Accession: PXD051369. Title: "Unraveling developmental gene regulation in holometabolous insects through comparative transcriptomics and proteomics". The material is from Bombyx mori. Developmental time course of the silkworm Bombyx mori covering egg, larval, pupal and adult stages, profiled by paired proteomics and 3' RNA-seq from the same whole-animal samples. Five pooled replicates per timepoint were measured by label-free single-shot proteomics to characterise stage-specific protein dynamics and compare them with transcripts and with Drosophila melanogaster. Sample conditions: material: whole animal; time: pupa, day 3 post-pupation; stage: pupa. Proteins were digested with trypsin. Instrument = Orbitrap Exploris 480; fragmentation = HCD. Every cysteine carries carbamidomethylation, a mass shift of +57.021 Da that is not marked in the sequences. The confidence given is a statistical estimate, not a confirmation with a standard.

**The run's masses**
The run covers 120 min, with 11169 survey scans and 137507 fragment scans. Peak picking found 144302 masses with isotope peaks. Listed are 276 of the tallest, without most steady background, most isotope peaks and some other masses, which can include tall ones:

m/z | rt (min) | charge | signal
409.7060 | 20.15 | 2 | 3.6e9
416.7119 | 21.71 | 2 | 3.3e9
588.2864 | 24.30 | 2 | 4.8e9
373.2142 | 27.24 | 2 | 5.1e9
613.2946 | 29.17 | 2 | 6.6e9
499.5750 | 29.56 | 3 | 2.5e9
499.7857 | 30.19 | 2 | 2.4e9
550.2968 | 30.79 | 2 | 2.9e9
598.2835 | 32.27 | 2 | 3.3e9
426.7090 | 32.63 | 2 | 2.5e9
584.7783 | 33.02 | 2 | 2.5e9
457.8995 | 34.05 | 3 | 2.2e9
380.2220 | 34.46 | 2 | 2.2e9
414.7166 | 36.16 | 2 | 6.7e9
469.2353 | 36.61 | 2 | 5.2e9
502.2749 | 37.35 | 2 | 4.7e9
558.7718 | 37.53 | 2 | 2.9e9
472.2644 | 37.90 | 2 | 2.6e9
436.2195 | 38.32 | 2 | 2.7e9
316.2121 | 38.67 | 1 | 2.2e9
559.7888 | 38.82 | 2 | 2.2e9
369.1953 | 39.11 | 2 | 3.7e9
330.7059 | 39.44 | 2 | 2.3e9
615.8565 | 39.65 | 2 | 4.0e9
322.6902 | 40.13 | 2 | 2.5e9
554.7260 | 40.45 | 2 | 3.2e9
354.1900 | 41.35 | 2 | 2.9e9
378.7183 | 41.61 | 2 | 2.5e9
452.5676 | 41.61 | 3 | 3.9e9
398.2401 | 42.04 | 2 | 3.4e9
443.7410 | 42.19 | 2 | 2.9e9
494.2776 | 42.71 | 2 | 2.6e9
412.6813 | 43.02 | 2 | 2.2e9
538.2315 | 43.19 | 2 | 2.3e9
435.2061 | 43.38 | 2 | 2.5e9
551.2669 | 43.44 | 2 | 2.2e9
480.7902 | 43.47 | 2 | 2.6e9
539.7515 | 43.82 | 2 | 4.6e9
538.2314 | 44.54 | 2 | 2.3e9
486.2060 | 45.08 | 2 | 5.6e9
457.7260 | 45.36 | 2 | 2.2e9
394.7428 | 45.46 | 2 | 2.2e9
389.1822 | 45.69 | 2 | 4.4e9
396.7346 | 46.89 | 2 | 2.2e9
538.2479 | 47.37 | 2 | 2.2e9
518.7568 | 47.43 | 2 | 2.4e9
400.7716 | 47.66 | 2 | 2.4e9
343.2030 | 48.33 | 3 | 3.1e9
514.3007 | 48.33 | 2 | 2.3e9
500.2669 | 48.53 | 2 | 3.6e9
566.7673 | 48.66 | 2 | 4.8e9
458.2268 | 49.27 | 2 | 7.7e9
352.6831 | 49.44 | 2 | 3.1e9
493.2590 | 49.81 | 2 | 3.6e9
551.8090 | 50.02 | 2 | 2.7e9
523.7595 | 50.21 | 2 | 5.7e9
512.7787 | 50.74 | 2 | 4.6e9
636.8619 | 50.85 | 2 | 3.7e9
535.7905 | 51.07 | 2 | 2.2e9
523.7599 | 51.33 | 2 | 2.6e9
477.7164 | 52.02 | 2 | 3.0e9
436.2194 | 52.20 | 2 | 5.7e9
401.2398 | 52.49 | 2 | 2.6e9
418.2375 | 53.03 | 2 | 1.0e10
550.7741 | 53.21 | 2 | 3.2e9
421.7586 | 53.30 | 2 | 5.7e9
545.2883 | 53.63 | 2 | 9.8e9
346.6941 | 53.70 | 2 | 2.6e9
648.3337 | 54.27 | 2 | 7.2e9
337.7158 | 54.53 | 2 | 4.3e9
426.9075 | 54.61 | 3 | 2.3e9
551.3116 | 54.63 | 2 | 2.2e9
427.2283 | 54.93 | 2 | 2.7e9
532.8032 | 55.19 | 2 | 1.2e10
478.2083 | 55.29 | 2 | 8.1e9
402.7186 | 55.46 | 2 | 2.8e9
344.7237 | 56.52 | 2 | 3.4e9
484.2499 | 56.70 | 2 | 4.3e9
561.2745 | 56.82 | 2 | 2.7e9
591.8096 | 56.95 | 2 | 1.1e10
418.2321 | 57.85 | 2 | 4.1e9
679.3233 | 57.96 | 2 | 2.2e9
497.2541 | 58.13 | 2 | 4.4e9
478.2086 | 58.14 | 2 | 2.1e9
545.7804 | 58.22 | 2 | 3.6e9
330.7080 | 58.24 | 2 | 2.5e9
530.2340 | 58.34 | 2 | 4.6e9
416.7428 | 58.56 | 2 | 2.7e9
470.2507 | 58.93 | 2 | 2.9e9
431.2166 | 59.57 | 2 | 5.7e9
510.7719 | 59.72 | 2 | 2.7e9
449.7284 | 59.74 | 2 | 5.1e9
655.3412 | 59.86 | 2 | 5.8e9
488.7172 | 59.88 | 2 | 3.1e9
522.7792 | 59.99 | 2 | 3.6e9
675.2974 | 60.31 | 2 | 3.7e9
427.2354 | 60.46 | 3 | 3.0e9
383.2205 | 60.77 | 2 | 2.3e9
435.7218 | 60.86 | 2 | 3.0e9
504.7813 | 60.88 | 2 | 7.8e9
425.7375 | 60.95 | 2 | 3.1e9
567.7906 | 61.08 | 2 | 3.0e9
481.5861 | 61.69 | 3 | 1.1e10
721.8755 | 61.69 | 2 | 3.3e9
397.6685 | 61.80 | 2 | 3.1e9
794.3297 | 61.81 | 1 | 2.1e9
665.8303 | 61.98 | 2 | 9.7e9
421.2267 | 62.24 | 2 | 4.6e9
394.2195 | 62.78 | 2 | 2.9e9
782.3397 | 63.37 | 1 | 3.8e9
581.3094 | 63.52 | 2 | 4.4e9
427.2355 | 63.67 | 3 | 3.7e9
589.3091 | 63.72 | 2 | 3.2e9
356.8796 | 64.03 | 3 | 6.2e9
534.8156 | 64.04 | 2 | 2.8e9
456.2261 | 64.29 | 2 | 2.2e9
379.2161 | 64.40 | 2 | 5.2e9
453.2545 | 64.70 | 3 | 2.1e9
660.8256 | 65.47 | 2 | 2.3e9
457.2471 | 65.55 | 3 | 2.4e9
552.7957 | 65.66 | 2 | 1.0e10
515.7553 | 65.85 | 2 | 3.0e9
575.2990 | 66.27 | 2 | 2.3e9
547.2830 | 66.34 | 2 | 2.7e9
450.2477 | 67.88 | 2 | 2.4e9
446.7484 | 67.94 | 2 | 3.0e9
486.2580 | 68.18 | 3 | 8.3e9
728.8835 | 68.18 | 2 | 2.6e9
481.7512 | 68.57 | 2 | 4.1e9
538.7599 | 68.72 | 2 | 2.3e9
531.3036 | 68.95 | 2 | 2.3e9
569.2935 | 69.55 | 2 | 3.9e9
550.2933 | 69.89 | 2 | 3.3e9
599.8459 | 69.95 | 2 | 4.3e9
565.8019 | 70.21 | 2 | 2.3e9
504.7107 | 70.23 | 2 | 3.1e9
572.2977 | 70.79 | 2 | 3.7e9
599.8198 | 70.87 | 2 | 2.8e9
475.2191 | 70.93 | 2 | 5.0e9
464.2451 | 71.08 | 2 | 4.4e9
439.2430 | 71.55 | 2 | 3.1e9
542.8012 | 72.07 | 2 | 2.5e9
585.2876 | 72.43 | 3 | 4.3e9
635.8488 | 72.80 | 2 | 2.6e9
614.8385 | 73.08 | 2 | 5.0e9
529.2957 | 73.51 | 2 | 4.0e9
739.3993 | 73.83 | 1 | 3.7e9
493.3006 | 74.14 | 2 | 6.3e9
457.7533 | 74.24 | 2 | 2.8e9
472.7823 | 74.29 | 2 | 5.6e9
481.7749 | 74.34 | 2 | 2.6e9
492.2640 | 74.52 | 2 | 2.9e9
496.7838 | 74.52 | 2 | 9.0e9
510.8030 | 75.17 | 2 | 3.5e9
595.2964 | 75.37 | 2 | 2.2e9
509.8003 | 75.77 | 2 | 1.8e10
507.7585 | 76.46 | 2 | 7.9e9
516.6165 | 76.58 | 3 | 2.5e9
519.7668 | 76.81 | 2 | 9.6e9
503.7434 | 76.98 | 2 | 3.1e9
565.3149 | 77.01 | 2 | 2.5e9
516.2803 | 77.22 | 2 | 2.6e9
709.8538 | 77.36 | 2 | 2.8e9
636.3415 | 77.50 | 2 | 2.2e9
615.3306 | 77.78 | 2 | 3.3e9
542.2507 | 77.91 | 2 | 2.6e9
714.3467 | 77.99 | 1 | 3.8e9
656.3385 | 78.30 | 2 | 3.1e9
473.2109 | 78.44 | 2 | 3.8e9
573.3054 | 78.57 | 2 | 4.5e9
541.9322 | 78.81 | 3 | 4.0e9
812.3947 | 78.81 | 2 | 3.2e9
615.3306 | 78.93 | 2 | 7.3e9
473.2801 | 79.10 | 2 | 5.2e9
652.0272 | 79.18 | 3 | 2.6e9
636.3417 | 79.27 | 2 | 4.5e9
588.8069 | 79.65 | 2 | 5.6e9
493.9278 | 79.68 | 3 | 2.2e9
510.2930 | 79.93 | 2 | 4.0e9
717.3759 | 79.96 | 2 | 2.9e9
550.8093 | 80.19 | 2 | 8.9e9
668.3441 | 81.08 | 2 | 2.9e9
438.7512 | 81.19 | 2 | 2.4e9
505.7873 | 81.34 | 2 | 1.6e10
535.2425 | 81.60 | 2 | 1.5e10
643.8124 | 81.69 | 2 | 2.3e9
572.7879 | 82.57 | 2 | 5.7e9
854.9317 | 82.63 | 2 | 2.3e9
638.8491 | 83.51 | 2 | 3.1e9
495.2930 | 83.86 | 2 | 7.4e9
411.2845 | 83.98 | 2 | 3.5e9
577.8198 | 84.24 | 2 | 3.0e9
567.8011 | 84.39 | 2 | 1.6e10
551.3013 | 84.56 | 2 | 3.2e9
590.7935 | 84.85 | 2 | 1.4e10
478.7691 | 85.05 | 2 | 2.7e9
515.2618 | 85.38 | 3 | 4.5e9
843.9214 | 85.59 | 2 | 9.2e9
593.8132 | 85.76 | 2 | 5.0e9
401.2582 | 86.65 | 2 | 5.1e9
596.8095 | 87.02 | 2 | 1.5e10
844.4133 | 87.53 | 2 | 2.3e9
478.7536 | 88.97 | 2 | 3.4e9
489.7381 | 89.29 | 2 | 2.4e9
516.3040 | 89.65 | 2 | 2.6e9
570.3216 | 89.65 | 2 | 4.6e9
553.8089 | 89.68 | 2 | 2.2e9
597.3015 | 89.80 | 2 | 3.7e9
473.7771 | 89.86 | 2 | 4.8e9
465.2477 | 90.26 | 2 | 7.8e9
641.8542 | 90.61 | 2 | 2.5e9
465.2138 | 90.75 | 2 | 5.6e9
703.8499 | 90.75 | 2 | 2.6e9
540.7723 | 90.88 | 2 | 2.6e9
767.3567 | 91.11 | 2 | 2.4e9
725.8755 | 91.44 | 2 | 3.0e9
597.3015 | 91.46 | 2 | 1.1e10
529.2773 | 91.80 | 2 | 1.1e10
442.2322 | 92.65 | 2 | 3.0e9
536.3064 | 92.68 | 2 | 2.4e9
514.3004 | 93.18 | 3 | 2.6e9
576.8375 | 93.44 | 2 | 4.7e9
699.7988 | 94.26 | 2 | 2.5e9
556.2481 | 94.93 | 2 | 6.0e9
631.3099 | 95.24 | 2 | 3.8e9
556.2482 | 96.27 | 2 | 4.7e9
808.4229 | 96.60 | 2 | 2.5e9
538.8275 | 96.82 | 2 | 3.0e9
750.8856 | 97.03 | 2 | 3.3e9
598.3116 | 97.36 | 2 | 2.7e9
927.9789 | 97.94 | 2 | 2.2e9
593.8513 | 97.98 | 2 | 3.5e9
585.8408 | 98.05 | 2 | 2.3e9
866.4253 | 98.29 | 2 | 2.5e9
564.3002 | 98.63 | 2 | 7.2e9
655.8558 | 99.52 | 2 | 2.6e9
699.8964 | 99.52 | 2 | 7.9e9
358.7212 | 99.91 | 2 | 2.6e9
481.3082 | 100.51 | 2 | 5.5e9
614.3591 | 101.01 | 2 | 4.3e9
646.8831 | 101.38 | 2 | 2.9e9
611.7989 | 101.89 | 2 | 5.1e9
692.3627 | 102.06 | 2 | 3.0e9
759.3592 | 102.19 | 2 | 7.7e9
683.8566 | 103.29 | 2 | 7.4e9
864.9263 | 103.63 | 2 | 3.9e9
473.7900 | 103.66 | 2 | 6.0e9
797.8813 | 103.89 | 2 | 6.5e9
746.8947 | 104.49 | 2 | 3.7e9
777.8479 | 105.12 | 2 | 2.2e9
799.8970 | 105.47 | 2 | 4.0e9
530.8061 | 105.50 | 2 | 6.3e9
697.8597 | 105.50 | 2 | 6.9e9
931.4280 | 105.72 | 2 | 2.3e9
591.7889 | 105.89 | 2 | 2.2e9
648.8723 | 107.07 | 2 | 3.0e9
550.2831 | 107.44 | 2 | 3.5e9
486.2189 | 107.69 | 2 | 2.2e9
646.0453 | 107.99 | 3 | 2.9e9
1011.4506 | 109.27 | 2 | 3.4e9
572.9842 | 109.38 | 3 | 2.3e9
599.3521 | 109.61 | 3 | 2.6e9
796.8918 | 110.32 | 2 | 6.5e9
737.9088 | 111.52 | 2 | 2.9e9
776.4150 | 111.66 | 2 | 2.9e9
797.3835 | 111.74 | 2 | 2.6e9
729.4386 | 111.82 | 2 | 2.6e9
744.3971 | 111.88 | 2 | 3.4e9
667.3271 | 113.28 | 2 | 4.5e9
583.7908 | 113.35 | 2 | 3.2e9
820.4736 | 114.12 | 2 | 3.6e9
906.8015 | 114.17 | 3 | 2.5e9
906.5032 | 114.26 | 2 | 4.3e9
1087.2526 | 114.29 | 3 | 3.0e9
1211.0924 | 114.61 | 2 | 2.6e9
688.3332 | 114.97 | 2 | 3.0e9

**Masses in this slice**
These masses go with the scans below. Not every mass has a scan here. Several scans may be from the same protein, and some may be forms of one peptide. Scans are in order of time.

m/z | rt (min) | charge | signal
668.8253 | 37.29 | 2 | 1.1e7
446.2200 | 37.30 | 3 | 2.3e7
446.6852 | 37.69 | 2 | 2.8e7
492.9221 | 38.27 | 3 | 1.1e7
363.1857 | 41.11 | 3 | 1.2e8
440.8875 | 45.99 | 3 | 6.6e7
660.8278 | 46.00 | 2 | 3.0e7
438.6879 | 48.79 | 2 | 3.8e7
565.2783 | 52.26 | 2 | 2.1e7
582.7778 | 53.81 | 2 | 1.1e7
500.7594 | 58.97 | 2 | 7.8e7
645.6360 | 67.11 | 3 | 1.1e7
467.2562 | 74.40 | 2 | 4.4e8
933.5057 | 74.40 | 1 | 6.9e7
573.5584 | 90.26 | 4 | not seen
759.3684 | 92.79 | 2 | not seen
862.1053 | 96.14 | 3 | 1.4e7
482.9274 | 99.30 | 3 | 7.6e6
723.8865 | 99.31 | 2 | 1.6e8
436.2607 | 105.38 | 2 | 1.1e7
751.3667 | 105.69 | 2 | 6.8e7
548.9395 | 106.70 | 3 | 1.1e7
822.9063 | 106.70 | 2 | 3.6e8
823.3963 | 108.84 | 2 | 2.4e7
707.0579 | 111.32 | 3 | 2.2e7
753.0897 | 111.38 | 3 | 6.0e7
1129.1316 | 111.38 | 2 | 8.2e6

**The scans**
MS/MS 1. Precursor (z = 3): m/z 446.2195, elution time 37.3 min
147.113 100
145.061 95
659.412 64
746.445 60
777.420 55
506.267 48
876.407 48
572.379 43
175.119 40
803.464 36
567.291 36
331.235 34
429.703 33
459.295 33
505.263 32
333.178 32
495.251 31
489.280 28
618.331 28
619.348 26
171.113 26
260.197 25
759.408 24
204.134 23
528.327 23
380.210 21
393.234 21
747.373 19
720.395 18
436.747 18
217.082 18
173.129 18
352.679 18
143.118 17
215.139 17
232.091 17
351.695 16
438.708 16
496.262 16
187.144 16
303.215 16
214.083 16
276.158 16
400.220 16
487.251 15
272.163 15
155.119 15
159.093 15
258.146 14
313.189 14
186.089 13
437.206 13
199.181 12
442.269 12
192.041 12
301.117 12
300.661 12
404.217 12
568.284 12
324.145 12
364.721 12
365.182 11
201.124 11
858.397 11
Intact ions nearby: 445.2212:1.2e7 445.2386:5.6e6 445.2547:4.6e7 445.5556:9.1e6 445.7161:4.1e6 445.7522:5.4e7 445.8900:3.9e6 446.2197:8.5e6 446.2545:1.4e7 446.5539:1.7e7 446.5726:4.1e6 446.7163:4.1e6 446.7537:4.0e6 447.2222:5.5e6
Shortlist:
  M[+15.9949]SLIEEEGEKR - 99%
Source protein: Alpha-1,4 glucan phosphorylase (100144545, B2CMB5)
What each peak is: 876.407 = y7, 175.119 = y1, 429.703 = y7-H2O++, 495.251 = y8++, 489.280 = y4, 618.331 = y5, 747.373 = y6, 438.708 = y7++, 303.215 = y2, 300.661 = y5-H2O++, 365.182 = y6-H2O++, 858.397 = y7-H2O

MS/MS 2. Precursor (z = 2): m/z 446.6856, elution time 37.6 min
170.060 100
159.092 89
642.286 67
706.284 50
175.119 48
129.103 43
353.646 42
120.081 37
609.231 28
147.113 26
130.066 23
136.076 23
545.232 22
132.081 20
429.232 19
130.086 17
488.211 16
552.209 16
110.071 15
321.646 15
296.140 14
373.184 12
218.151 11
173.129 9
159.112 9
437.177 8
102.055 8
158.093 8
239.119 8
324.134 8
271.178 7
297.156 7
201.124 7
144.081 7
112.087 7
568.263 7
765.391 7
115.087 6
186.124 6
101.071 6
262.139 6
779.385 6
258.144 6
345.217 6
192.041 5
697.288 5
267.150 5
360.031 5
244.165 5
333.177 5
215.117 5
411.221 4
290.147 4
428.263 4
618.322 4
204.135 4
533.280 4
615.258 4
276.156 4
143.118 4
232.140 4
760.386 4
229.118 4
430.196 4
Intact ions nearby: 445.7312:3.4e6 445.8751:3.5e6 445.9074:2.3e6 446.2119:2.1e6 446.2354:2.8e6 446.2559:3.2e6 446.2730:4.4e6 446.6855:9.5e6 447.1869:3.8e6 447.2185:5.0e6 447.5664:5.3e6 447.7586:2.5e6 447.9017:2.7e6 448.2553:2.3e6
Shortlist:
  WPGDM[+15.9949]DR - 99%
Source protein: Alpha-1,4 glucan phosphorylase (100144545, B2CMB5)
What each peak is: 159.092 = immonium W, 642.286 = y6-CH4SO, 706.284 = y6, 175.119 = y1, 353.646 = y6++, 609.231 = y5, 545.232 = y5-CH4SO, 488.211 = y4-CH4SO, 552.209 = y4, 321.646 = y6-CH4SO++, 373.184 = y3-CH4SO, 437.177 = y3, 158.093 = y1-NH3, 112.087 = immonium R-NH3, 290.147 = y2

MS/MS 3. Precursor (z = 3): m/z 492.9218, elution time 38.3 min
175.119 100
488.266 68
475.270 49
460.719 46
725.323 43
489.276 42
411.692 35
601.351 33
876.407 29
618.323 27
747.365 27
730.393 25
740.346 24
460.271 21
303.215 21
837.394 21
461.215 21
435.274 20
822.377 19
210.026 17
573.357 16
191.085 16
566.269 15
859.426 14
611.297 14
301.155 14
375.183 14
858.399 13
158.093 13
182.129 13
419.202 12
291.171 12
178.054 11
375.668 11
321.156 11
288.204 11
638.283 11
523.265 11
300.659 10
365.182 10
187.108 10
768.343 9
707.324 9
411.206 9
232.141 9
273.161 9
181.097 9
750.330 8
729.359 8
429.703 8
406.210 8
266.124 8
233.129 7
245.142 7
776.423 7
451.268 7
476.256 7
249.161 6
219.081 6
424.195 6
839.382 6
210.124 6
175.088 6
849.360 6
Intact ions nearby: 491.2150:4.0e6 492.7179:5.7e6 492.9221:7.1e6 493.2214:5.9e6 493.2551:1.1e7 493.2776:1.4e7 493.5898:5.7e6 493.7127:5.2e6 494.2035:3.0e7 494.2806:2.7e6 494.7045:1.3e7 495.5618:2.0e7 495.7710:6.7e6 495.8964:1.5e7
Against scan 1, the neutral mass is about 140.11 Da heavier. The peaks in common include scan 1's y1, y2, y4, y5, y6 and y7.
Shortlist:
  RMSLIEEEGEKR - 99%
Source protein: Alpha-1,4 glucan phosphorylase (100144545, B2CMB5)
What each peak is: 175.119 = y1, 488.266 = b4, 489.276 = y4, 601.351 = b5, 876.407 = y7, 618.323 = y5, 747.365 = y6, 730.393 = b6, 460.271 = a4, 303.215 = y2, 573.357 = a5, 191.085 = int(MS-CO), 301.155 = y5-NH3++, 375.183 = b3, 858.399 = y7-H2O, 158.093 = y1-NH3, 300.659 = y5-H2O++, 365.182 = y6-H2O++, 729.359 = y6-H2O, 429.703 = y7-H2O++, 245.142 = y4++, 219.081 = int(MS)

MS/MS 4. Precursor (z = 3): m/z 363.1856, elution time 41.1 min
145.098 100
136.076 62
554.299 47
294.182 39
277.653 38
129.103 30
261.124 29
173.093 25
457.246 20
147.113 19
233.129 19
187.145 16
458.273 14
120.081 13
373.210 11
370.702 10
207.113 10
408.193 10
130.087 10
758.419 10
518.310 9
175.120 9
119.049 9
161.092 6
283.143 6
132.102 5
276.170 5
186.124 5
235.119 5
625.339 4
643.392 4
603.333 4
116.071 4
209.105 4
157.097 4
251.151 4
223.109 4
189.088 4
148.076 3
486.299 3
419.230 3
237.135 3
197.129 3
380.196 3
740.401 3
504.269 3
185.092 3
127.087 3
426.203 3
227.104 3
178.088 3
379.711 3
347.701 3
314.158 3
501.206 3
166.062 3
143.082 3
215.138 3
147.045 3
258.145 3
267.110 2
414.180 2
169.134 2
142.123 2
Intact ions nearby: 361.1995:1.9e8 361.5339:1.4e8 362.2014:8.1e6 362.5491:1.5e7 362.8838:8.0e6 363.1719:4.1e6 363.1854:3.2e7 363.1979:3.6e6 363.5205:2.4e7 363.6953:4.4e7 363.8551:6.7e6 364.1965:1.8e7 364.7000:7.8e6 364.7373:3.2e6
Shortlist:
  TSFEHLPEK - 70%
  YSPHVKDEL - 10%
  something else - 20%
Source protein: Alpha-1,4 glucan phosphorylase (100144545, B2CMB5), if the peptide is right
What each peak is for the leading candidate: 129.103 = y1-H2O, 147.113 = y1, 120.081 = immonium F, 373.210 = y3, 130.087 = y1-NH3, 161.092 = a2, 189.088 = b2, 486.299 = y4, 258.145 = y2-H2O

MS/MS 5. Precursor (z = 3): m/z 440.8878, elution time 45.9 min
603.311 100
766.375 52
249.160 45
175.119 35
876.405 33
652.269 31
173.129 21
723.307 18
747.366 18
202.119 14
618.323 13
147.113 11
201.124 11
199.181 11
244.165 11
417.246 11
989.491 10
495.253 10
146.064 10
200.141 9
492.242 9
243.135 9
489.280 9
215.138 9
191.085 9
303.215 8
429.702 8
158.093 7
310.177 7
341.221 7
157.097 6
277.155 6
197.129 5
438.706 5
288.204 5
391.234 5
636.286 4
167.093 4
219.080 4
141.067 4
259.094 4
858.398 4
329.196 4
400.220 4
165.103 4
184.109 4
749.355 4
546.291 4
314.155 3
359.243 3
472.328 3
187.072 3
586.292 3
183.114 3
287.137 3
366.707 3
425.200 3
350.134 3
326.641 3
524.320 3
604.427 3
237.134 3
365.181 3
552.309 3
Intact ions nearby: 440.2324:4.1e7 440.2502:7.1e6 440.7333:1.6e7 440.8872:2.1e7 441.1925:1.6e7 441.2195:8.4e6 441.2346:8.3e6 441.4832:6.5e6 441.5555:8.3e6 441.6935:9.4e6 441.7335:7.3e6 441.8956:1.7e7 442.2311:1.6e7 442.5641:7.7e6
Against scan 1, this peptide measures about 16.00 Da lighter. Shared peaks include scan 1's y1, y2, y4, y5, y6, y7, y7++ and y8++.
Shortlist:
  MSLIEEEGEKR - 99%
Source protein: Alpha-1,4 glucan phosphorylase (100144545, B2CMB5)
What each peak is: 175.119 = y1, 876.405 = y7, 747.366 = y6, 618.323 = y5, 989.491 = y8, 495.253 = y8++, 489.280 = y4, 191.085 = a2, 303.215 = y2, 429.702 = y7-H2O++, 158.093 = y1-NH3, 438.706 = y7++, 219.080 = b2, 858.398 = y7-H2O, 314.155 = b3-H2O, 365.181 = y6-H2O++
Looks chimeric with: LYGELER, 2+, precursor 440.23. Ions: 277.155 = b2, 417.246 = y3, 546.291 = y4, 603.311 = y5, 766.375 = y6

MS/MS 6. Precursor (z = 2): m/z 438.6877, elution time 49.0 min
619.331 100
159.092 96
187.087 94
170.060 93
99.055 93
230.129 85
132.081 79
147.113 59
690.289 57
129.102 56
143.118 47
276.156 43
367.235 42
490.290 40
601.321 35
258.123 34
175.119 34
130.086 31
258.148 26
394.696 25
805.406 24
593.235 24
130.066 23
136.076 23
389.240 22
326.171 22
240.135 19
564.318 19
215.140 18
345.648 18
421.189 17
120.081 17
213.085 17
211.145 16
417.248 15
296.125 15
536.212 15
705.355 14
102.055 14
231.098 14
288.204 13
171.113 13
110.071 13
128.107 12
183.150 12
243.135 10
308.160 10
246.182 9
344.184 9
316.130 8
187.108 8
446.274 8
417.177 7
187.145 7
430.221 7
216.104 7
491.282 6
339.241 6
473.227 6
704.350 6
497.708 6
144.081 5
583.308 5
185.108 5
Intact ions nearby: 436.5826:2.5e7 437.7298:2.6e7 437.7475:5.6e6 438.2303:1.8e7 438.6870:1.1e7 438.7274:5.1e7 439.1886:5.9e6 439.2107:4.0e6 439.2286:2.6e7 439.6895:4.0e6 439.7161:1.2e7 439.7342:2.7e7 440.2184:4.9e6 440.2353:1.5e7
Against scan 2, this peptide measures about 16.00 Da lighter. Shared peaks include that scan's y1. Shifted by that mass, divided by the ion's charge: scan 2's y3 to 421.189, y4 to 536.212, y5 to 593.235, y6 to 690.289, y6++ to 345.648.
Shortlist:
  WPGDMDR - 99%
Source protein: Alpha-1,4 glucan phosphorylase (100144545, B2CMB5)
What each peak is: 159.092 = immonium W, 690.289 = y6, 175.119 = y1, 593.235 = y5, 345.648 = y6++, 421.189 = y3, 536.212 = y4

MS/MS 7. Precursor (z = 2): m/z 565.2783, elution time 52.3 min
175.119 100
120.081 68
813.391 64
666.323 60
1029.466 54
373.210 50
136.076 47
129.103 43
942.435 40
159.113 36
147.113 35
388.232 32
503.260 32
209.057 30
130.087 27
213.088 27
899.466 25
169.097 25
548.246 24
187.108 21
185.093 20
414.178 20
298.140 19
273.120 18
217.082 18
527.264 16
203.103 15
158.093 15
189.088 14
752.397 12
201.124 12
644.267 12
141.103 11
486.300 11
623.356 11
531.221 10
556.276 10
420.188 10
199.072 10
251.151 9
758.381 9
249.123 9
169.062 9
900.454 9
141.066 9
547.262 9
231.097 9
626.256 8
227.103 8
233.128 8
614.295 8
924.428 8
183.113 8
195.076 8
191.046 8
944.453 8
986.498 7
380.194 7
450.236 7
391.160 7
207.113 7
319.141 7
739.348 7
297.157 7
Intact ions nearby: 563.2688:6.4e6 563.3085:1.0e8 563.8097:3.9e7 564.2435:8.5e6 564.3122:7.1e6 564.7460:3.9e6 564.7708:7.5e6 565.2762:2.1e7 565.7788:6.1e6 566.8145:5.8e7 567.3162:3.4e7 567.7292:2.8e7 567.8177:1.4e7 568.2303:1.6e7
Shortlist:
  [+42.0106]-TSFEHLPEK - 85%
  something else - 15%
Source protein: Alpha-1,4 glucan phosphorylase (100144545, B2CMB5)
What each peak is: 120.081 = immonium F, 373.210 = y3, 129.103 = y1-H2O, 147.113 = y1, 130.087 = y1-NH3, 213.088 = b2-H2O, 899.466 = y7, 414.178 = int(FEH), 527.264 = int(FEHL), 203.103 = a2, 752.397 = y6, 644.267 = b5, 623.356 = y5, 556.276 = prec-H2O++, 231.097 = b2, 626.256 = b5-H2O, 986.498 = y8, 380.194 = int(EHL), 450.236 = y7++, 739.348 = b6-H2O

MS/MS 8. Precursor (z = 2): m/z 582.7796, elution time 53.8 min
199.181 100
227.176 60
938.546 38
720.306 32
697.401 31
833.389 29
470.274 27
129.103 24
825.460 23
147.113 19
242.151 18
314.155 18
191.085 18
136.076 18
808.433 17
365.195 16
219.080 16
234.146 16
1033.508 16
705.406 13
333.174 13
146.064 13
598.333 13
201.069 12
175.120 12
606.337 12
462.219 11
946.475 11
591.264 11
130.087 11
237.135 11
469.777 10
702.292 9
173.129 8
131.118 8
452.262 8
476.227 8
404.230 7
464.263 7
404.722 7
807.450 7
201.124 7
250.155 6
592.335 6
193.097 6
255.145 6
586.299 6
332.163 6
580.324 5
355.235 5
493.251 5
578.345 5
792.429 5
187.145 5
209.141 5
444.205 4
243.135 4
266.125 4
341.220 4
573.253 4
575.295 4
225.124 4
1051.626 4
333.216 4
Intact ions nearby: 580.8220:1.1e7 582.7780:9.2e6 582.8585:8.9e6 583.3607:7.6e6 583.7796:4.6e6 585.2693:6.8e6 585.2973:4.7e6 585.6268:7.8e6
Compared with scan 5, the neutral mass is about 156.10 Da lighter. Recurring here: that scan's b2. Moved by the same mass: that scan's y2 to 147.113 (y1 here), y4 to 333.174 (y3 here), y5 to 462.219 (y4 here), y6 to 591.264 (y5 here), y7 to 720.306 (y6 here).
Shortlist:
  MSLIEEEGEK - 99%
Source protein: Alpha-1,4 glucan phosphorylase (100144545, B2CMB5)
What each peak is: 720.306 = y6, 833.389 = y7, 129.103 = y1-H2O, 147.113 = y1, 314.155 = b3-H2O, 191.085 = a2, 219.080 = b2, 1033.508 = y9, 333.174 = y3, 201.069 = b2-H2O, 462.219 = y4, 946.475 = y8, 591.264 = y5, 130.087 = y1-NH3, 702.292 = y6-H2O, 332.163 = b3, 444.205 = y4-H2O, 573.253 = y5-H2O
Looks chimeric with: LILQVQHVSK, 2+, precursor 582.86. Ions: 227.176 = b2, 234.146 = y2, 333.216 = y3, 470.274 = y4, 598.333 = y5, 697.401 = y6, 825.460 = y7, 938.546 = y8, 1051.626 = y9

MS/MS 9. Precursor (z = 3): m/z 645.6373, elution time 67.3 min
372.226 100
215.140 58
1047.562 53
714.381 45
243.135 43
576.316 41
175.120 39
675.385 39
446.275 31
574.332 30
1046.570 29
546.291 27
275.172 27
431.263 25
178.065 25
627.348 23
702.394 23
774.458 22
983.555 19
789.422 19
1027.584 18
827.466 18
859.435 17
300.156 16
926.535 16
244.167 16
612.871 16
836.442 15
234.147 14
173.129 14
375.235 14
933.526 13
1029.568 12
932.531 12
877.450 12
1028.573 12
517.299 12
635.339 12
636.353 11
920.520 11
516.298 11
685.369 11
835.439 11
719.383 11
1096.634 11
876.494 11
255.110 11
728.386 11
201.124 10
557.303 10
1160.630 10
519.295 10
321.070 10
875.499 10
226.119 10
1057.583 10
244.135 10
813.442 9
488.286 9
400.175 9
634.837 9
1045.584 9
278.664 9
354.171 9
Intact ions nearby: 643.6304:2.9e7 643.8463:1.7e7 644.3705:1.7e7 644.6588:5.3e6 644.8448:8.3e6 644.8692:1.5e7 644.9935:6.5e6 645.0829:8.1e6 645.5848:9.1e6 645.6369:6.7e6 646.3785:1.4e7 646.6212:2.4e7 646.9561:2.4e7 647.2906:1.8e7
Shortlist:
  CCAYTNHTVLPEALER as its M+1 isotope - 90%
Source protein: Alpha-1,4 glucan phosphorylase (100144545, B2CMB5)
What each peak is: 714.381 = y6, 175.120 = y1, 1027.584 = y9, 827.466 = y7, 926.535 = y8, 321.070 = b2, 488.286 = y4

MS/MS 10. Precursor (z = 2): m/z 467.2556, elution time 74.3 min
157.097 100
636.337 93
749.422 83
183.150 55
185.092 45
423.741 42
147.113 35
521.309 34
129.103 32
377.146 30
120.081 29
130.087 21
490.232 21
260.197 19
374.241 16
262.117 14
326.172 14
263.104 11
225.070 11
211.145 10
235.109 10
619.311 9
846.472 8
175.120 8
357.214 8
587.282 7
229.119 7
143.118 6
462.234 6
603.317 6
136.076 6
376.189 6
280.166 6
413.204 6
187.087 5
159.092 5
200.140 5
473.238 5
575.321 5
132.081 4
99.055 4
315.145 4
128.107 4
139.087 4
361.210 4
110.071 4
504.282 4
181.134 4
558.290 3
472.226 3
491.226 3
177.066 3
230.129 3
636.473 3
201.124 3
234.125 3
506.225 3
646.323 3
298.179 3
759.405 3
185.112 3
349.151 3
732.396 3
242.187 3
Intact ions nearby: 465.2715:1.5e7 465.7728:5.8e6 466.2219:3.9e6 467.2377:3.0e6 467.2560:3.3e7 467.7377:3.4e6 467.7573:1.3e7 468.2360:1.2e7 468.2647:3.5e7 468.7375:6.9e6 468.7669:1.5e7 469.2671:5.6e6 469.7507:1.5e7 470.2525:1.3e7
Shortlist:
  SPIDFNLK - 99%
Source protein: Alpha-1,4 glucan phosphorylase (100144545, B2CMB5)
What each peak is: 157.097 = a2, 636.337 = y5, 749.422 = y6, 183.150 = int(PI-CO), 185.092 = b2, 423.741 = y7++, 147.113 = y1, 521.309 = y4, 129.103 = y1-H2O, 377.146 = int(DFN), 120.081 = immonium F, 130.087 = y1-NH3, 490.232 = int(IDFN), 260.197 = y2, 374.241 = y3, 262.117 = int(FN), 326.172 = int(PID), 263.104 = int(DF), 211.145 = int(PI), 235.109 = int(DF-CO), 619.311 = y5-NH3, 846.472 = y7, 357.214 = y3-NH3, 587.282 = int(PIDFN), 229.119 = int(ID), 376.189 = int(IDF), 280.166 = b3-H2O, 413.204 = b4, 473.238 = int(PIDF), 504.282 = y4-NH3, 201.124 = int(ID-CO), 234.125 = int(FN-CO), 298.179 = b3, 732.396 = y6-NH3, 242.187 = y2-H2O

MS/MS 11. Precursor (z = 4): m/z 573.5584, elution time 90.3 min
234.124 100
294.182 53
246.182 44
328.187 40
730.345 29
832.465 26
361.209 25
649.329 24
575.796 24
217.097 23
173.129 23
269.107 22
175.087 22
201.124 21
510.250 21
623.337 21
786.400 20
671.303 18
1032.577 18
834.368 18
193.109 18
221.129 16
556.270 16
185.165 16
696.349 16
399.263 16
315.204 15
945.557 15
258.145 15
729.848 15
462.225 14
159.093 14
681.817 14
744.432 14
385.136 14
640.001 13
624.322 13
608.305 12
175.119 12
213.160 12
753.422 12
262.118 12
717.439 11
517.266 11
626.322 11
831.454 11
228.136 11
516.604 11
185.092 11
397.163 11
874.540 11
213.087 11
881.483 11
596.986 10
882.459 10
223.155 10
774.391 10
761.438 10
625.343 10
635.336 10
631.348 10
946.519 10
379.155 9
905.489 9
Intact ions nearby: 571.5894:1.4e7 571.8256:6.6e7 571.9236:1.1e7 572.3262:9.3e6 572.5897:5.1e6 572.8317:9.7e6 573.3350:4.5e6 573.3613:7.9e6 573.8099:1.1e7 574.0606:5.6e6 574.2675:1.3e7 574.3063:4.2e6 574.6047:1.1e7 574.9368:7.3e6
Shortlist:
  HMQLIYHINFLHLQEVQK - 99%
Source protein: Alpha-1,4 glucan phosphorylase (100144545, B2CMB5)
What each peak is: 649.329 = b10++, 575.796 = b9++, 269.107 = b2, 510.250 = b4, 623.337 = b5, 786.400 = b6, 258.145 = y2-NH3, 462.225 = b7++, 744.432 = y6, 640.001 = b15+++, 753.422 = y12++, 516.604 = b12+++, 397.163 = b3, 881.483 = y7, 596.986 = b14+++, 774.391 = b12++, 631.348 = y5, 379.155 = b3-H2O

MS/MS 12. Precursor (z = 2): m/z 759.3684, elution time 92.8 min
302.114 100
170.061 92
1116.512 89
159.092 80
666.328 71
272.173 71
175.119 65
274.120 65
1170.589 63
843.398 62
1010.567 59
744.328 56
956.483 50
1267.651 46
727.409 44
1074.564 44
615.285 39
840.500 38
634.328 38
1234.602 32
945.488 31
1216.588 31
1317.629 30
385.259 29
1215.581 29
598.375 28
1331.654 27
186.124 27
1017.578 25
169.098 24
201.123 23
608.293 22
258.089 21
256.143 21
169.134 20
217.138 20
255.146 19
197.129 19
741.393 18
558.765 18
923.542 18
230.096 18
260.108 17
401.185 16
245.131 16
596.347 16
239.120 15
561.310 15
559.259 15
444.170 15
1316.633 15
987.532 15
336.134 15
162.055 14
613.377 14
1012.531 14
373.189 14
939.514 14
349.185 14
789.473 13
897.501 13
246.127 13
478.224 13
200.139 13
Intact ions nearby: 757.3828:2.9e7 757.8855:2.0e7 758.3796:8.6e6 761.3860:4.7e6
Shortlist:
  WPCSM[+15.9949]LENVLPR - 99%
Source protein: Alpha-1,4 glucan phosphorylase (100144545, B2CMB5)
What each peak is: 159.092 = immonium W, 666.328 = y11++, 272.173 = y2, 175.119 = y1, 1010.567 = y9-CH4SO, 1267.651 = y11-CH4SO, 727.409 = y6, 1074.564 = y9, 840.500 = y7, 634.328 = y11-CH4SO++, 1234.602 = y10, 1216.588 = y10-H2O, 385.259 = y3, 598.375 = y5, 1331.654 = y11, 256.143 = a2, 255.146 = y2-NH3, 444.170 = b3, 987.532 = y8

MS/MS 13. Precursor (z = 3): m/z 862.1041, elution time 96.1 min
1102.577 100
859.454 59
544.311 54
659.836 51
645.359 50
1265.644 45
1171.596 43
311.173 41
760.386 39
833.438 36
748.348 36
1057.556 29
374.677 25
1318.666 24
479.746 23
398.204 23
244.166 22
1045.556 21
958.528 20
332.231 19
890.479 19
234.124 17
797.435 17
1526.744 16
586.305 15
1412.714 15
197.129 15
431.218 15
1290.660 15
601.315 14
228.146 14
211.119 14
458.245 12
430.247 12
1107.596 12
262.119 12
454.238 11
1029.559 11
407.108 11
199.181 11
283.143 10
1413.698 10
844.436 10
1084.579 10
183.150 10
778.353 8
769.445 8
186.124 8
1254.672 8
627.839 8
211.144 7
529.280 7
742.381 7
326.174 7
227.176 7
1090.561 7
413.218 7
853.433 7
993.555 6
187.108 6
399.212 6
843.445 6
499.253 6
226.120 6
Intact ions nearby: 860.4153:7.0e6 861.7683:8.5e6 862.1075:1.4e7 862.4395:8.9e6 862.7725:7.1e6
Shortlist:
  ARPEFM[+15.9949]LPVNFYGSVVDTPDGKK as its M+1 isotope - 99%
Source protein: Alpha-1,4 glucan phosphorylase (100144545, B2CMB5)
What each peak is: 1102.577 = y11, 859.454 = y8, 544.311 = y5, 659.836 = b11++, 645.359 = y6, 1265.644 = y12, 1171.596 = b10, 311.173 = int(PVN), 760.386 = y7, 748.348 = b6, 1057.556 = b9, 374.677 = b6++, 1318.666 = b11, 479.746 = b8++, 398.204 = int(PDGK), 1045.556 = y10, 958.528 = y9, 332.231 = y3, 234.124 = int(NF-CO), 797.435 = b7-CH4SO, 1526.744 = y14, 586.305 = b10++, 1412.714 = y13, 197.129 = int(PV), 431.218 = b7++, 601.315 = b5, 228.146 = b2, 211.119 = b2-NH3, 458.245 = int(PVNF), 1107.596 = b10-CH4SO, 262.119 = int(NF), 454.238 = b4, 1029.559 = a9, 183.150 = int(LP-CO), 186.124 = int(GK), 1254.672 = b11-CH4SO, 211.144 = int(LP), 529.280 = b9++, 742.381 = y7-H2O, 853.433 = y16-NH3++, 993.555 = b9-CH4SO, 187.108 = int(SV)

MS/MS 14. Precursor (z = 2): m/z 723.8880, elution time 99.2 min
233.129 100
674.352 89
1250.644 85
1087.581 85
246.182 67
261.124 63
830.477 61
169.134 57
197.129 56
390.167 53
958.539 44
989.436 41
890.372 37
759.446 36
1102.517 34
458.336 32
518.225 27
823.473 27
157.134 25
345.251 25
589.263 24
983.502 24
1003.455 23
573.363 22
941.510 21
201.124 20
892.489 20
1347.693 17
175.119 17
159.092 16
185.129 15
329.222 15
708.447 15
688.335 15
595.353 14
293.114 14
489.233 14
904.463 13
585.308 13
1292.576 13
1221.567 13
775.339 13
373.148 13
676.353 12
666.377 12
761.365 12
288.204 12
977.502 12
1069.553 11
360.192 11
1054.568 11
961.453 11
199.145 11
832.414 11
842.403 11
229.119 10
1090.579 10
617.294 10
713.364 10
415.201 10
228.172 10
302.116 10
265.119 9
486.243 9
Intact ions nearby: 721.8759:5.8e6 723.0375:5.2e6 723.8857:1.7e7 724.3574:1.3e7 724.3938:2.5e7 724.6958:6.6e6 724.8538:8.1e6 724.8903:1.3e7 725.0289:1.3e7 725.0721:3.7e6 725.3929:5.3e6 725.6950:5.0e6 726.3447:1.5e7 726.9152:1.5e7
Shortlist:
  VPYEQAWDLVVK - 99%
Source protein: Alpha-1,4 glucan phosphorylase (100144545, B2CMB5)
What each peak is: 233.129 = int(PY-CO), 674.352 = y11++, 1250.644 = y10, 1087.581 = y9, 246.182 = y2, 261.124 = int(PY), 830.477 = y7, 169.134 = a2, 197.129 = b2, 390.167 = int(PYE), 958.539 = y8, 989.436 = b8, 759.446 = y6, 1102.517 = b9, 458.336 = y4, 518.225 = int(PYEQ), 345.251 = y3, 589.263 = int(PYEQA), 573.363 = y5, 941.510 = y8-NH3, 201.124 = int(DL-CO), 1347.693 = y11, 159.092 = immonium W, 688.335 = b6, 293.114 = int(YE), 489.233 = b4, 775.339 = int(PYEQAW), 373.148 = int(AWD), 360.192 = b3, 199.145 = int(VV), 229.119 = int(DL), 617.294 = b5, 415.201 = int(WDL), 228.172 = y2-H2O, 302.116 = int(WD), 265.119 = int(YE-CO)

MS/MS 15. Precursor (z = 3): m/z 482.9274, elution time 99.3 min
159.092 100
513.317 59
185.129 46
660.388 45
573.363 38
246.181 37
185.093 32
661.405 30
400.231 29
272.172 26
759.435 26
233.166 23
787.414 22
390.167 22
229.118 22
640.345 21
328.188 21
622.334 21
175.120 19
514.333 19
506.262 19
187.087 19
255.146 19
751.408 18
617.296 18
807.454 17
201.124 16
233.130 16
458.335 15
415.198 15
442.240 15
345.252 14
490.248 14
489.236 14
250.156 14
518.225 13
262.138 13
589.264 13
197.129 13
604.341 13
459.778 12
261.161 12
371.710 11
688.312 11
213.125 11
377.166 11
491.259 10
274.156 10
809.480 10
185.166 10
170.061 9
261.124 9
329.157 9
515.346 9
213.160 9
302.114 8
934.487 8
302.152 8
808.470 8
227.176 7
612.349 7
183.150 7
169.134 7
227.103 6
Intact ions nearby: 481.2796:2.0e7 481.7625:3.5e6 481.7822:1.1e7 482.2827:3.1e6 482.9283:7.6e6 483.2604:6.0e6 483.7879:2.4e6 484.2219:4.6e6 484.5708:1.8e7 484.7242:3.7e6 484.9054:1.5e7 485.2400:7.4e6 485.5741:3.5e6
The same neutral mass as scan 14, at another charge and at about the same time. The peaks in common include that scan's b2, b4, b5, y2, y3, y4, y5 and y6.
Shortlist:
  VPYEQAWDLVVK - 99%
Source protein: Alpha-1,4 glucan phosphorylase (100144545, B2CMB5)
What each peak is: 159.092 = immonium W, 573.363 = y5, 246.181 = y2, 759.435 = y6, 390.167 = int(PYE), 328.188 = int(DLV), 617.296 = b5, 458.335 = y4, 415.198 = int(WDL), 345.252 = y3, 489.236 = b4, 518.225 = int(PYEQ), 589.264 = int(PYEQA), 197.129 = b2, 371.710 = y6-NH3++, 169.134 = a2

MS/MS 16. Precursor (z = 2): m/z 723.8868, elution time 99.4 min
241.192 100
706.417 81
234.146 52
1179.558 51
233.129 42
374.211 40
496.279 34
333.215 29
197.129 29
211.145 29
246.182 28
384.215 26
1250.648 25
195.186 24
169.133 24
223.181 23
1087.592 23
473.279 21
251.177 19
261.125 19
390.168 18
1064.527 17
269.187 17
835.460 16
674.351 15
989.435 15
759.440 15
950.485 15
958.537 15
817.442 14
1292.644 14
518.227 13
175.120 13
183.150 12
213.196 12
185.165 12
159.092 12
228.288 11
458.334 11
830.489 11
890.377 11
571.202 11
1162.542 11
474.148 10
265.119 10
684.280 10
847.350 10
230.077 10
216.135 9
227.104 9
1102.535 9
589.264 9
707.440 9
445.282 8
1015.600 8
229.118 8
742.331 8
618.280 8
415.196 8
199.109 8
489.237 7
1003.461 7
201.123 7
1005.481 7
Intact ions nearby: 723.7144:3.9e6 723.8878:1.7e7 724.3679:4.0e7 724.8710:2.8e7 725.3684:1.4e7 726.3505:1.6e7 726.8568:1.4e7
The same neutral mass as scan 15, at another charge and at about the same time. The peaks in common include that scan's b2, b4, y2, y4 and y6.
Shortlist:
  VPYEQAWDLVVK - 99%
Source protein: Alpha-1,4 glucan phosphorylase (100144545, B2CMB5)
What each peak is: 197.129 = b2, 246.182 = y2, 1250.648 = y10, 169.133 = a2, 1087.592 = y9, 674.351 = y11++, 989.435 = b8, 759.440 = y6, 958.537 = y8, 159.092 = immonium W, 458.334 = y4, 830.489 = y7, 1102.535 = b9, 489.237 = b4

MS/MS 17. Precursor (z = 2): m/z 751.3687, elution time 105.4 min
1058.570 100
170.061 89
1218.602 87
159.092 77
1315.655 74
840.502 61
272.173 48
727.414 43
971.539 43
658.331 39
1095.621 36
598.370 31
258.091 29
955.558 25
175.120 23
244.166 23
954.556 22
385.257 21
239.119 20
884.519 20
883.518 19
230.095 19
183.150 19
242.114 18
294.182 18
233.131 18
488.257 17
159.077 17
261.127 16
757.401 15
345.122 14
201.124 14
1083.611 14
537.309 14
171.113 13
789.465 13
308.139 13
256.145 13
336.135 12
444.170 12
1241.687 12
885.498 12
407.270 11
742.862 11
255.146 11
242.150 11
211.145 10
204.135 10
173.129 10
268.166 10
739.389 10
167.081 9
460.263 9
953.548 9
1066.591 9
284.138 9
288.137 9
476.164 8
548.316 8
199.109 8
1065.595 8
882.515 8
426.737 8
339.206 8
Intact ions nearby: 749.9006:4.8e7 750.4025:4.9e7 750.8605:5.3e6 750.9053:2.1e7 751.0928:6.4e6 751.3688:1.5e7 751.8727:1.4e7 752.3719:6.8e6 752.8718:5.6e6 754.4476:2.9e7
Relative to scan 12, the neutral mass is about 16.00 Da lighter. The peaks in common include scan 12's b3, y1, y2, y3, y5, y6 and y7. Shifted by that mass, divided by the ion's charge: that scan's y8 to 971.539, y9 to 1058.570, y10 to 1218.602, y11 to 1315.655, y11++ to 658.331.
Shortlist:
  WPCSMLENVLPR - 99%
Source protein: Alpha-1,4 glucan phosphorylase (100144545, B2CMB5)
What each peak is: 1058.570 = y9, 1218.602 = y10, 159.092 = immonium W, 1315.655 = y11, 840.502 = y7, 272.173 = y2, 727.414 = y6, 971.539 = y8, 658.331 = y11++, 598.370 = y5, 258.091 = int(PC), 175.120 = y1, 385.257 = y3, 230.095 = int(PC-CO), 183.150 = int(LP-CO), 345.122 = int(PCS), 256.145 = a2, 444.170 = b3, 742.862 = prec-NH3++, 255.146 = y2-NH3, 211.145 = int(LP), 284.138 = b2, 476.164 = int(PCSM)

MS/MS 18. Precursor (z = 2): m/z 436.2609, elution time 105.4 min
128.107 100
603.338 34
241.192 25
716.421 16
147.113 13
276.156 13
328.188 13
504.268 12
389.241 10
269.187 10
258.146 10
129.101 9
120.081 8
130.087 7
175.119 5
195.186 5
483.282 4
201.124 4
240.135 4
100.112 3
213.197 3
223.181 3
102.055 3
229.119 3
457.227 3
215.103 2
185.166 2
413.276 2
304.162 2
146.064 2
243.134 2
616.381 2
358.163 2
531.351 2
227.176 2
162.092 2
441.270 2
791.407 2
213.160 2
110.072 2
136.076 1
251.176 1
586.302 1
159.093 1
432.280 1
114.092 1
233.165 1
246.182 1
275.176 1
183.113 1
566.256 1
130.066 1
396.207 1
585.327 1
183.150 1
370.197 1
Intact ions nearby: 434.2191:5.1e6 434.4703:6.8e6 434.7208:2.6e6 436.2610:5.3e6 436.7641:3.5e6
Shortlist:
  [+42.0106]-ILVDIEK - 85%
  something else - 15%
Source protein: Alpha-1,4 glucan phosphorylase (100144545, B2CMB5)
What each peak is: 128.107 = a1, 603.338 = y5, 241.192 = a2, 716.421 = y6, 147.113 = y1, 276.156 = y2, 328.188 = int(LVD), 504.268 = y4, 389.241 = y3, 269.187 = b2, 258.146 = y2-H2O, 129.101 = y1-H2O, 130.087 = y1-NH3, 483.282 = b4, 201.124 = int(DI-CO), 102.055 = immonium E, 229.119 = int(DI), 457.227 = int(VDIE), 215.103 = int(VD), 185.166 = int(LV-CO), 243.134 = int(IE), 358.163 = int(DIE), 441.270 = int(LVDI), 213.160 = int(LV), 251.176 = b2-H2O, 585.327 = y5-H2O

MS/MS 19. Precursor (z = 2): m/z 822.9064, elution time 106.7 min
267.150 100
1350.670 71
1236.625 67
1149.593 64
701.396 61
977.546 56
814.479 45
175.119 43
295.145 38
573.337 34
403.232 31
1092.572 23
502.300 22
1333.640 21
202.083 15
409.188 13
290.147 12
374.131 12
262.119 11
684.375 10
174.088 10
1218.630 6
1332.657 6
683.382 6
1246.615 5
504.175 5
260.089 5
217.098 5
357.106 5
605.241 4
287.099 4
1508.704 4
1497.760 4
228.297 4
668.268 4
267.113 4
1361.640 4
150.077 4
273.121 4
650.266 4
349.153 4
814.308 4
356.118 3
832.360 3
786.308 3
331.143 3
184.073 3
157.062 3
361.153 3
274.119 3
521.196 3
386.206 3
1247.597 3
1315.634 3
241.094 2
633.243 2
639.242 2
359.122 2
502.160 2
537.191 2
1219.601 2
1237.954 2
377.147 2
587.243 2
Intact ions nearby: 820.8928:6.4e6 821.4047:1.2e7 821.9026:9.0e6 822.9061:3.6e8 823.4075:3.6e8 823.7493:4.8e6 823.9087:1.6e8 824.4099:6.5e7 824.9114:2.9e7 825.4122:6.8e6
Shortlist:
  FFNSGDYIQAVLDR - 99%
Source protein: Alpha-1,4 glucan phosphorylase (100144545, B2CMB5)
What each peak is: 267.150 = a2, 1350.670 = y12, 1236.625 = y11, 1149.593 = y10, 701.396 = y6, 977.546 = y8, 814.479 = y7, 175.119 = y1, 295.145 = b2, 573.337 = y5, 403.232 = y3, 1092.572 = y9, 502.300 = y4, 1333.640 = y12-NH3, 202.083 = int(NS), 409.188 = b3, 290.147 = y2, 374.131 = int(NSGD), 262.119 = int(FN), 684.375 = y6-NH3, 174.088 = int(NS-CO), 1332.657 = y12-H2O, 683.382 = y6-H2O, 260.089 = int(SGD), 668.268 = b6, 273.121 = y2-NH3, 349.153 = int(FNS), 814.308 = b7-NH3, 331.143 = int(FNS-H2O), 184.073 = int(NS-H2O), 386.206 = y3-NH3, 1219.601 = y11-NH3

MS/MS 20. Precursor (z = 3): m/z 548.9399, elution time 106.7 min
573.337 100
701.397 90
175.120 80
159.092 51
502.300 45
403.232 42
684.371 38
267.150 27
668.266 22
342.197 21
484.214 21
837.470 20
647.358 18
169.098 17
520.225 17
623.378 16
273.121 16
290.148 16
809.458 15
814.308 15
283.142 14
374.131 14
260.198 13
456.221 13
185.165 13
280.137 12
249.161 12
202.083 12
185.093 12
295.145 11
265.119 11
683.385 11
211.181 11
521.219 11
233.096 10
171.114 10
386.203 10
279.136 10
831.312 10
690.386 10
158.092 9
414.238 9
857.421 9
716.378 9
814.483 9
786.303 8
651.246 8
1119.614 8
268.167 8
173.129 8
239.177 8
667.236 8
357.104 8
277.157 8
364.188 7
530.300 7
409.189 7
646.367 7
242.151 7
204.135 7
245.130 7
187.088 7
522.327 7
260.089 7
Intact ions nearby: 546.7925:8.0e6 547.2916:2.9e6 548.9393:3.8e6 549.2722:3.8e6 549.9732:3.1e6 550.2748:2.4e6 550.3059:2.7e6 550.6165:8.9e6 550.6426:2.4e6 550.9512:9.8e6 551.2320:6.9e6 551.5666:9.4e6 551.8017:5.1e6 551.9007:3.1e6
The same neutral mass as scan 19, at another charge and at about the same time. The peaks in common include scan 19's b6, y1, y2, y3, y4, y5, y6 and y7.
Shortlist:
  FFNSGDYIQAVLDR - 99%
Source protein: Alpha-1,4 glucan phosphorylase (100144545, B2CMB5)
What each peak is: 573.337 = y5, 701.397 = y6, 175.120 = y1, 502.300 = y4, 403.232 = y3, 684.371 = y6-NH3, 267.150 = a2, 668.266 = b6, 342.197 = y6-H2O++, 273.121 = y2-NH3, 290.148 = y2, 814.308 = b7-NH3, 374.131 = int(NSGD), 249.161 = int(YI-CO), 202.083 = int(NS), 295.145 = b2, 683.385 = y6-H2O, 171.114 = int(AV), 386.203 = y3-NH3, 158.092 = y1-NH3, 814.483 = y7, 651.246 = b6-NH3, 277.157 = int(YI), 409.189 = b3, 242.151 = int(IQ), 260.089 = int(SGD)

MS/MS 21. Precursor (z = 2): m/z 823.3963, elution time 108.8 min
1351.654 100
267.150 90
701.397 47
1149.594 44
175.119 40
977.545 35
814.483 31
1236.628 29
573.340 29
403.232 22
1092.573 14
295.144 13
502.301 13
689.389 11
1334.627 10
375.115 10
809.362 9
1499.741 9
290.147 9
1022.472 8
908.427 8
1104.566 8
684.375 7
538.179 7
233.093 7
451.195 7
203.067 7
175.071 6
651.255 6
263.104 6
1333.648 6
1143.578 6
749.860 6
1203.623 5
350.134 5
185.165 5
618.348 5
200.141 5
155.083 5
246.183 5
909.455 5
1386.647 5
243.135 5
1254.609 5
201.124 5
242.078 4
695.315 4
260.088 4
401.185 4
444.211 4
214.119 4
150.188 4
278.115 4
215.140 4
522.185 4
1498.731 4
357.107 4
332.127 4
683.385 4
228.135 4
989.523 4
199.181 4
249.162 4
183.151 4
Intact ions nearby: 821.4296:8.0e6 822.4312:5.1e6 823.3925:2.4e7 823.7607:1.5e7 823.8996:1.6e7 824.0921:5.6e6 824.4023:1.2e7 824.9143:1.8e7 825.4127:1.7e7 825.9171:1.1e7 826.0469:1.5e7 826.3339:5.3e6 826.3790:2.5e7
Compared with scan 19, this peptide measures about 0.98 Da heavier. The peaks in common include scan 19's y4, y5, y6, y7, y8, y9, y10 and y11. Shifted by that mass: scan 19's y12 to 1351.654.
Shortlist:
  FFN[+0.9840]SGDYIQAVLDR - 99%
Source protein: Alpha-1,4 glucan phosphorylase (100144545, B2CMB5)
What each peak is: 1351.654 = y12, 267.150 = a2, 701.397 = y6, 1149.594 = y10, 175.119 = y1, 977.545 = y8, 814.483 = y7, 1236.628 = y11, 573.340 = y5, 403.232 = y3, 1092.573 = y9, 295.144 = b2, 502.301 = y4, 1334.627 = y12-NH3, 375.115 = int(N[+0.9840]SGD), 290.147 = y2, 684.375 = y6-NH3, 203.067 = int(N[+0.9840]S), 175.071 = int(N[+0.9840]S-CO), 263.104 = int(FN[+0.9840]), 1333.648 = y12-H2O, 749.860 = y13++, 350.134 = int(FN[+0.9840]S), 242.078 = int(N[+0.9840]SG-H2O), 260.088 = int(N[+0.9840]SG), 1498.731 = y13, 332.127 = int(FN[+0.9840]S-H2O), 683.385 = y6-H2O

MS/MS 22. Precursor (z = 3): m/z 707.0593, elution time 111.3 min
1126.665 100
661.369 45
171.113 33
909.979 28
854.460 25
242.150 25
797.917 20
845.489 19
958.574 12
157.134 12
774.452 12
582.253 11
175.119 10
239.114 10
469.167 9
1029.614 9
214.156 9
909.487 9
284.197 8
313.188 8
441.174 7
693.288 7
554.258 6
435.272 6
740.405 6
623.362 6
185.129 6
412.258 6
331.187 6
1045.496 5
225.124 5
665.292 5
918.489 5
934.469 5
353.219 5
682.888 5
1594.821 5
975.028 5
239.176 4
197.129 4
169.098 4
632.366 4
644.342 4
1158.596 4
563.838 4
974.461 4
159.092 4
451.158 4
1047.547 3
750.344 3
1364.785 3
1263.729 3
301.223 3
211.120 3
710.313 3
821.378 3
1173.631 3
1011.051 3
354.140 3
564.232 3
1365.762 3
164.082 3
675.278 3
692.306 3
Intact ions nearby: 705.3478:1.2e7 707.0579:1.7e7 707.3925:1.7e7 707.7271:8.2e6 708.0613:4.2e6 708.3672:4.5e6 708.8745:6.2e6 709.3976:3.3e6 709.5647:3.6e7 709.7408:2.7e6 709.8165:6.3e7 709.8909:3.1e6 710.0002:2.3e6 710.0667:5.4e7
Shortlist:
  VAIQLN[+0.9840]DTHPALAIPEFLR - 99%
Source protein: Alpha-1,4 glucan phosphorylase (100144545, B2CMB5)
What each peak is: 1126.665 = y10, 661.369 = y5, 171.113 = b2, 909.979 = y16-NH3++, 854.460 = y15++, 242.150 = int(IQ), 797.917 = y14++, 845.489 = y7, 958.574 = y8, 157.134 = int(AI-CO), 774.452 = y6, 175.119 = y1, 239.114 = int(TH), 469.167 = int(N[+0.9840]DTH), 1029.614 = y9, 214.156 = int(IQ-CO), 909.487 = y16-H2O++, 284.197 = b3, 313.188 = int(AIQ), 435.272 = y3, 740.405 = y13++, 623.362 = y11-H2O++, 185.129 = int(AI), 412.258 = b4, 331.187 = y5++, 918.489 = y16++, 353.219 = int(PALA), 682.888 = y12++, 1594.821 = y14, 975.028 = y17++, 169.098 = int(PA), 632.366 = y11++, 644.342 = y5-NH3, 563.838 = y10++, 1364.785 = y12, 1263.729 = y11, 211.120 = int(TH-CO), 354.140 = int(DTH)

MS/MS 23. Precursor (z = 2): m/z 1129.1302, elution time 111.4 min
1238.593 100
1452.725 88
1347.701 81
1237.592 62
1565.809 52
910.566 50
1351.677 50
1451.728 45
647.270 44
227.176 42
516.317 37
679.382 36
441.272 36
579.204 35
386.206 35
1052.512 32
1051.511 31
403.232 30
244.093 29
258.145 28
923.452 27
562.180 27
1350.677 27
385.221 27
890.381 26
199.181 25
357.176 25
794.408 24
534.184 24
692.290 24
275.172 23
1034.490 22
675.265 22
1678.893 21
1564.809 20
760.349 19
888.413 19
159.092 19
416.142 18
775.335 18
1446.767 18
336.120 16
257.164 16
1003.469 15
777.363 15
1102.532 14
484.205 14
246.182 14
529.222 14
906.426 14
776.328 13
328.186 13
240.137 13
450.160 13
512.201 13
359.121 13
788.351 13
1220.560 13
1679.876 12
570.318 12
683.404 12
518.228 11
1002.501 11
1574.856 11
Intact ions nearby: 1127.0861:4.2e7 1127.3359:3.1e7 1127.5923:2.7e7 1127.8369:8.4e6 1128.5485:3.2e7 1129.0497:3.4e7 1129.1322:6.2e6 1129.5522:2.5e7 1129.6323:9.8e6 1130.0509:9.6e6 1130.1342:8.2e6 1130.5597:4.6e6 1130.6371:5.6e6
Shortlist:
  ILVDIEKVPYEQAWDLVVK - 90%
Source protein: Alpha-1,4 glucan phosphorylase (100144545, B2CMB5)
What each peak is: 1347.701 = y11, 910.566 = b8, 227.176 = b2, 441.272 = b4, 199.181 = a2, 159.092 = immonium W, 1446.767 = y12, 246.182 = y2, 683.404 = b6, 1574.856 = y13
Looks chimeric with: YGDNELLTLWQEDYLQQK, 2+, precursor 1128.55. Ions: 275.172 = y2, 336.120 = b3, 403.232 = y3, 516.317 = y4, 579.204 = b5, 679.382 = y5, 692.290 = b6, 794.408 = y6, 906.426 = b8, 923.452 = y7, 1051.511 = y8, 1237.592 = y9, 1350.677 = y10, 1451.728 = y11, 1564.809 = y12

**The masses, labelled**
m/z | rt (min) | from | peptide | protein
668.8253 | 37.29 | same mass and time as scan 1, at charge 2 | M[+15.9949]SLIEEEGEKR | Alpha-1,4 glucan phosphorylase (B2CMB5)
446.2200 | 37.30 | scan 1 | M[+15.9949]SLIEEEGEKR | Alpha-1,4 glucan phosphorylase (B2CMB5)
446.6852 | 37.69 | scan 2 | WPGDM[+15.9949]DR | Alpha-1,4 glucan phosphorylase (B2CMB5)
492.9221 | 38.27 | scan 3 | RMSLIEEEGEKR | Alpha-1,4 glucan phosphorylase (B2CMB5)
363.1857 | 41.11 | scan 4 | TSFEHLPEK (uncertain) | Alpha-1,4 glucan phosphorylase (B2CMB5), if the peptide is right
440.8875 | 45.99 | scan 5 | MSLIEEEGEKR | Alpha-1,4 glucan phosphorylase (B2CMB5)
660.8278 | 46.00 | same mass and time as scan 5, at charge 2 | MSLIEEEGEKR | Alpha-1,4 glucan phosphorylase (B2CMB5)
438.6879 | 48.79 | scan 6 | WPGDMDR | Alpha-1,4 glucan phosphorylase (B2CMB5)
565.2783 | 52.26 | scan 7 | [+42.0106]-TSFEHLPEK | Alpha-1,4 glucan phosphorylase (B2CMB5)
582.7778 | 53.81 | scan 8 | MSLIEEEGEK | Alpha-1,4 glucan phosphorylase (B2CMB5)
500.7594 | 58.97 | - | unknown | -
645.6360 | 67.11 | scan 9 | CCAYTNHTVLPEALER as its M+1 isotope | Alpha-1,4 glucan phosphorylase (B2CMB5)
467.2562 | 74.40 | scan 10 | SPIDFNLK | Alpha-1,4 glucan phosphorylase (B2CMB5)
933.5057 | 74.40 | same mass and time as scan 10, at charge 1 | SPIDFNLK | Alpha-1,4 glucan phosphorylase (B2CMB5)
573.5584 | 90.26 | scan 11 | HMQLIYHINFLHLQEVQK | Alpha-1,4 glucan phosphorylase (B2CMB5)
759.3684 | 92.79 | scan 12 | WPCSM[+15.9949]LENVLPR | Alpha-1,4 glucan phosphorylase (B2CMB5)
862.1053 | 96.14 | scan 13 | ARPEFM[+15.9949]LPVNFYGSVVDTPDGKK as its M+1 isotope | Alpha-1,4 glucan phosphorylase (B2CMB5)
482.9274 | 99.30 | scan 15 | VPYEQAWDLVVK | Alpha-1,4 glucan phosphorylase (B2CMB5)
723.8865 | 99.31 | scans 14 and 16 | VPYEQAWDLVVK | Alpha-1,4 glucan phosphorylase (B2CMB5)
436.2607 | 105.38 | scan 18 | [+42.0106]-ILVDIEK | Alpha-1,4 glucan phosphorylase (B2CMB5)
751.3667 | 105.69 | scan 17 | WPCSMLENVLPR | Alpha-1,4 glucan phosphorylase (B2CMB5)
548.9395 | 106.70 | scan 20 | FFNSGDYIQAVLDR | Alpha-1,4 glucan phosphorylase (B2CMB5)
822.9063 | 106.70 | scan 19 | FFNSGDYIQAVLDR | Alpha-1,4 glucan phosphorylase (B2CMB5)
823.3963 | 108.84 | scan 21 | FFN[+0.9840]SGDYIQAVLDR | Alpha-1,4 glucan phosphorylase (B2CMB5)
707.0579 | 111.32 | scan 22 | VAIQLN[+0.9840]DTHPALAIPEFLR | Alpha-1,4 glucan phosphorylase (B2CMB5)
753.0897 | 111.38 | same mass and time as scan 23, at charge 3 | ILVDIEKVPYEQAWDLVVK | Alpha-1,4 glucan phosphorylase (B2CMB5)
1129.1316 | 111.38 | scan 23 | ILVDIEKVPYEQAWDLVVK | Alpha-1,4 glucan phosphorylase (B2CMB5)

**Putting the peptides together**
- Scans 1, 2, 3, 5, 6, 7, 8, 9, 10, 11, 12, 13, 14, 15, 16, 17, 18, 19, 20, 21, 22 and 23: 15 peptides of Alpha-1,4 glucan phosphorylase (100144545, B2CMB5). These scans cover residues 192-214, 248-269, 324-416, 418-424 and 427-438 of its 841 residues. Scan 4 may belong here too.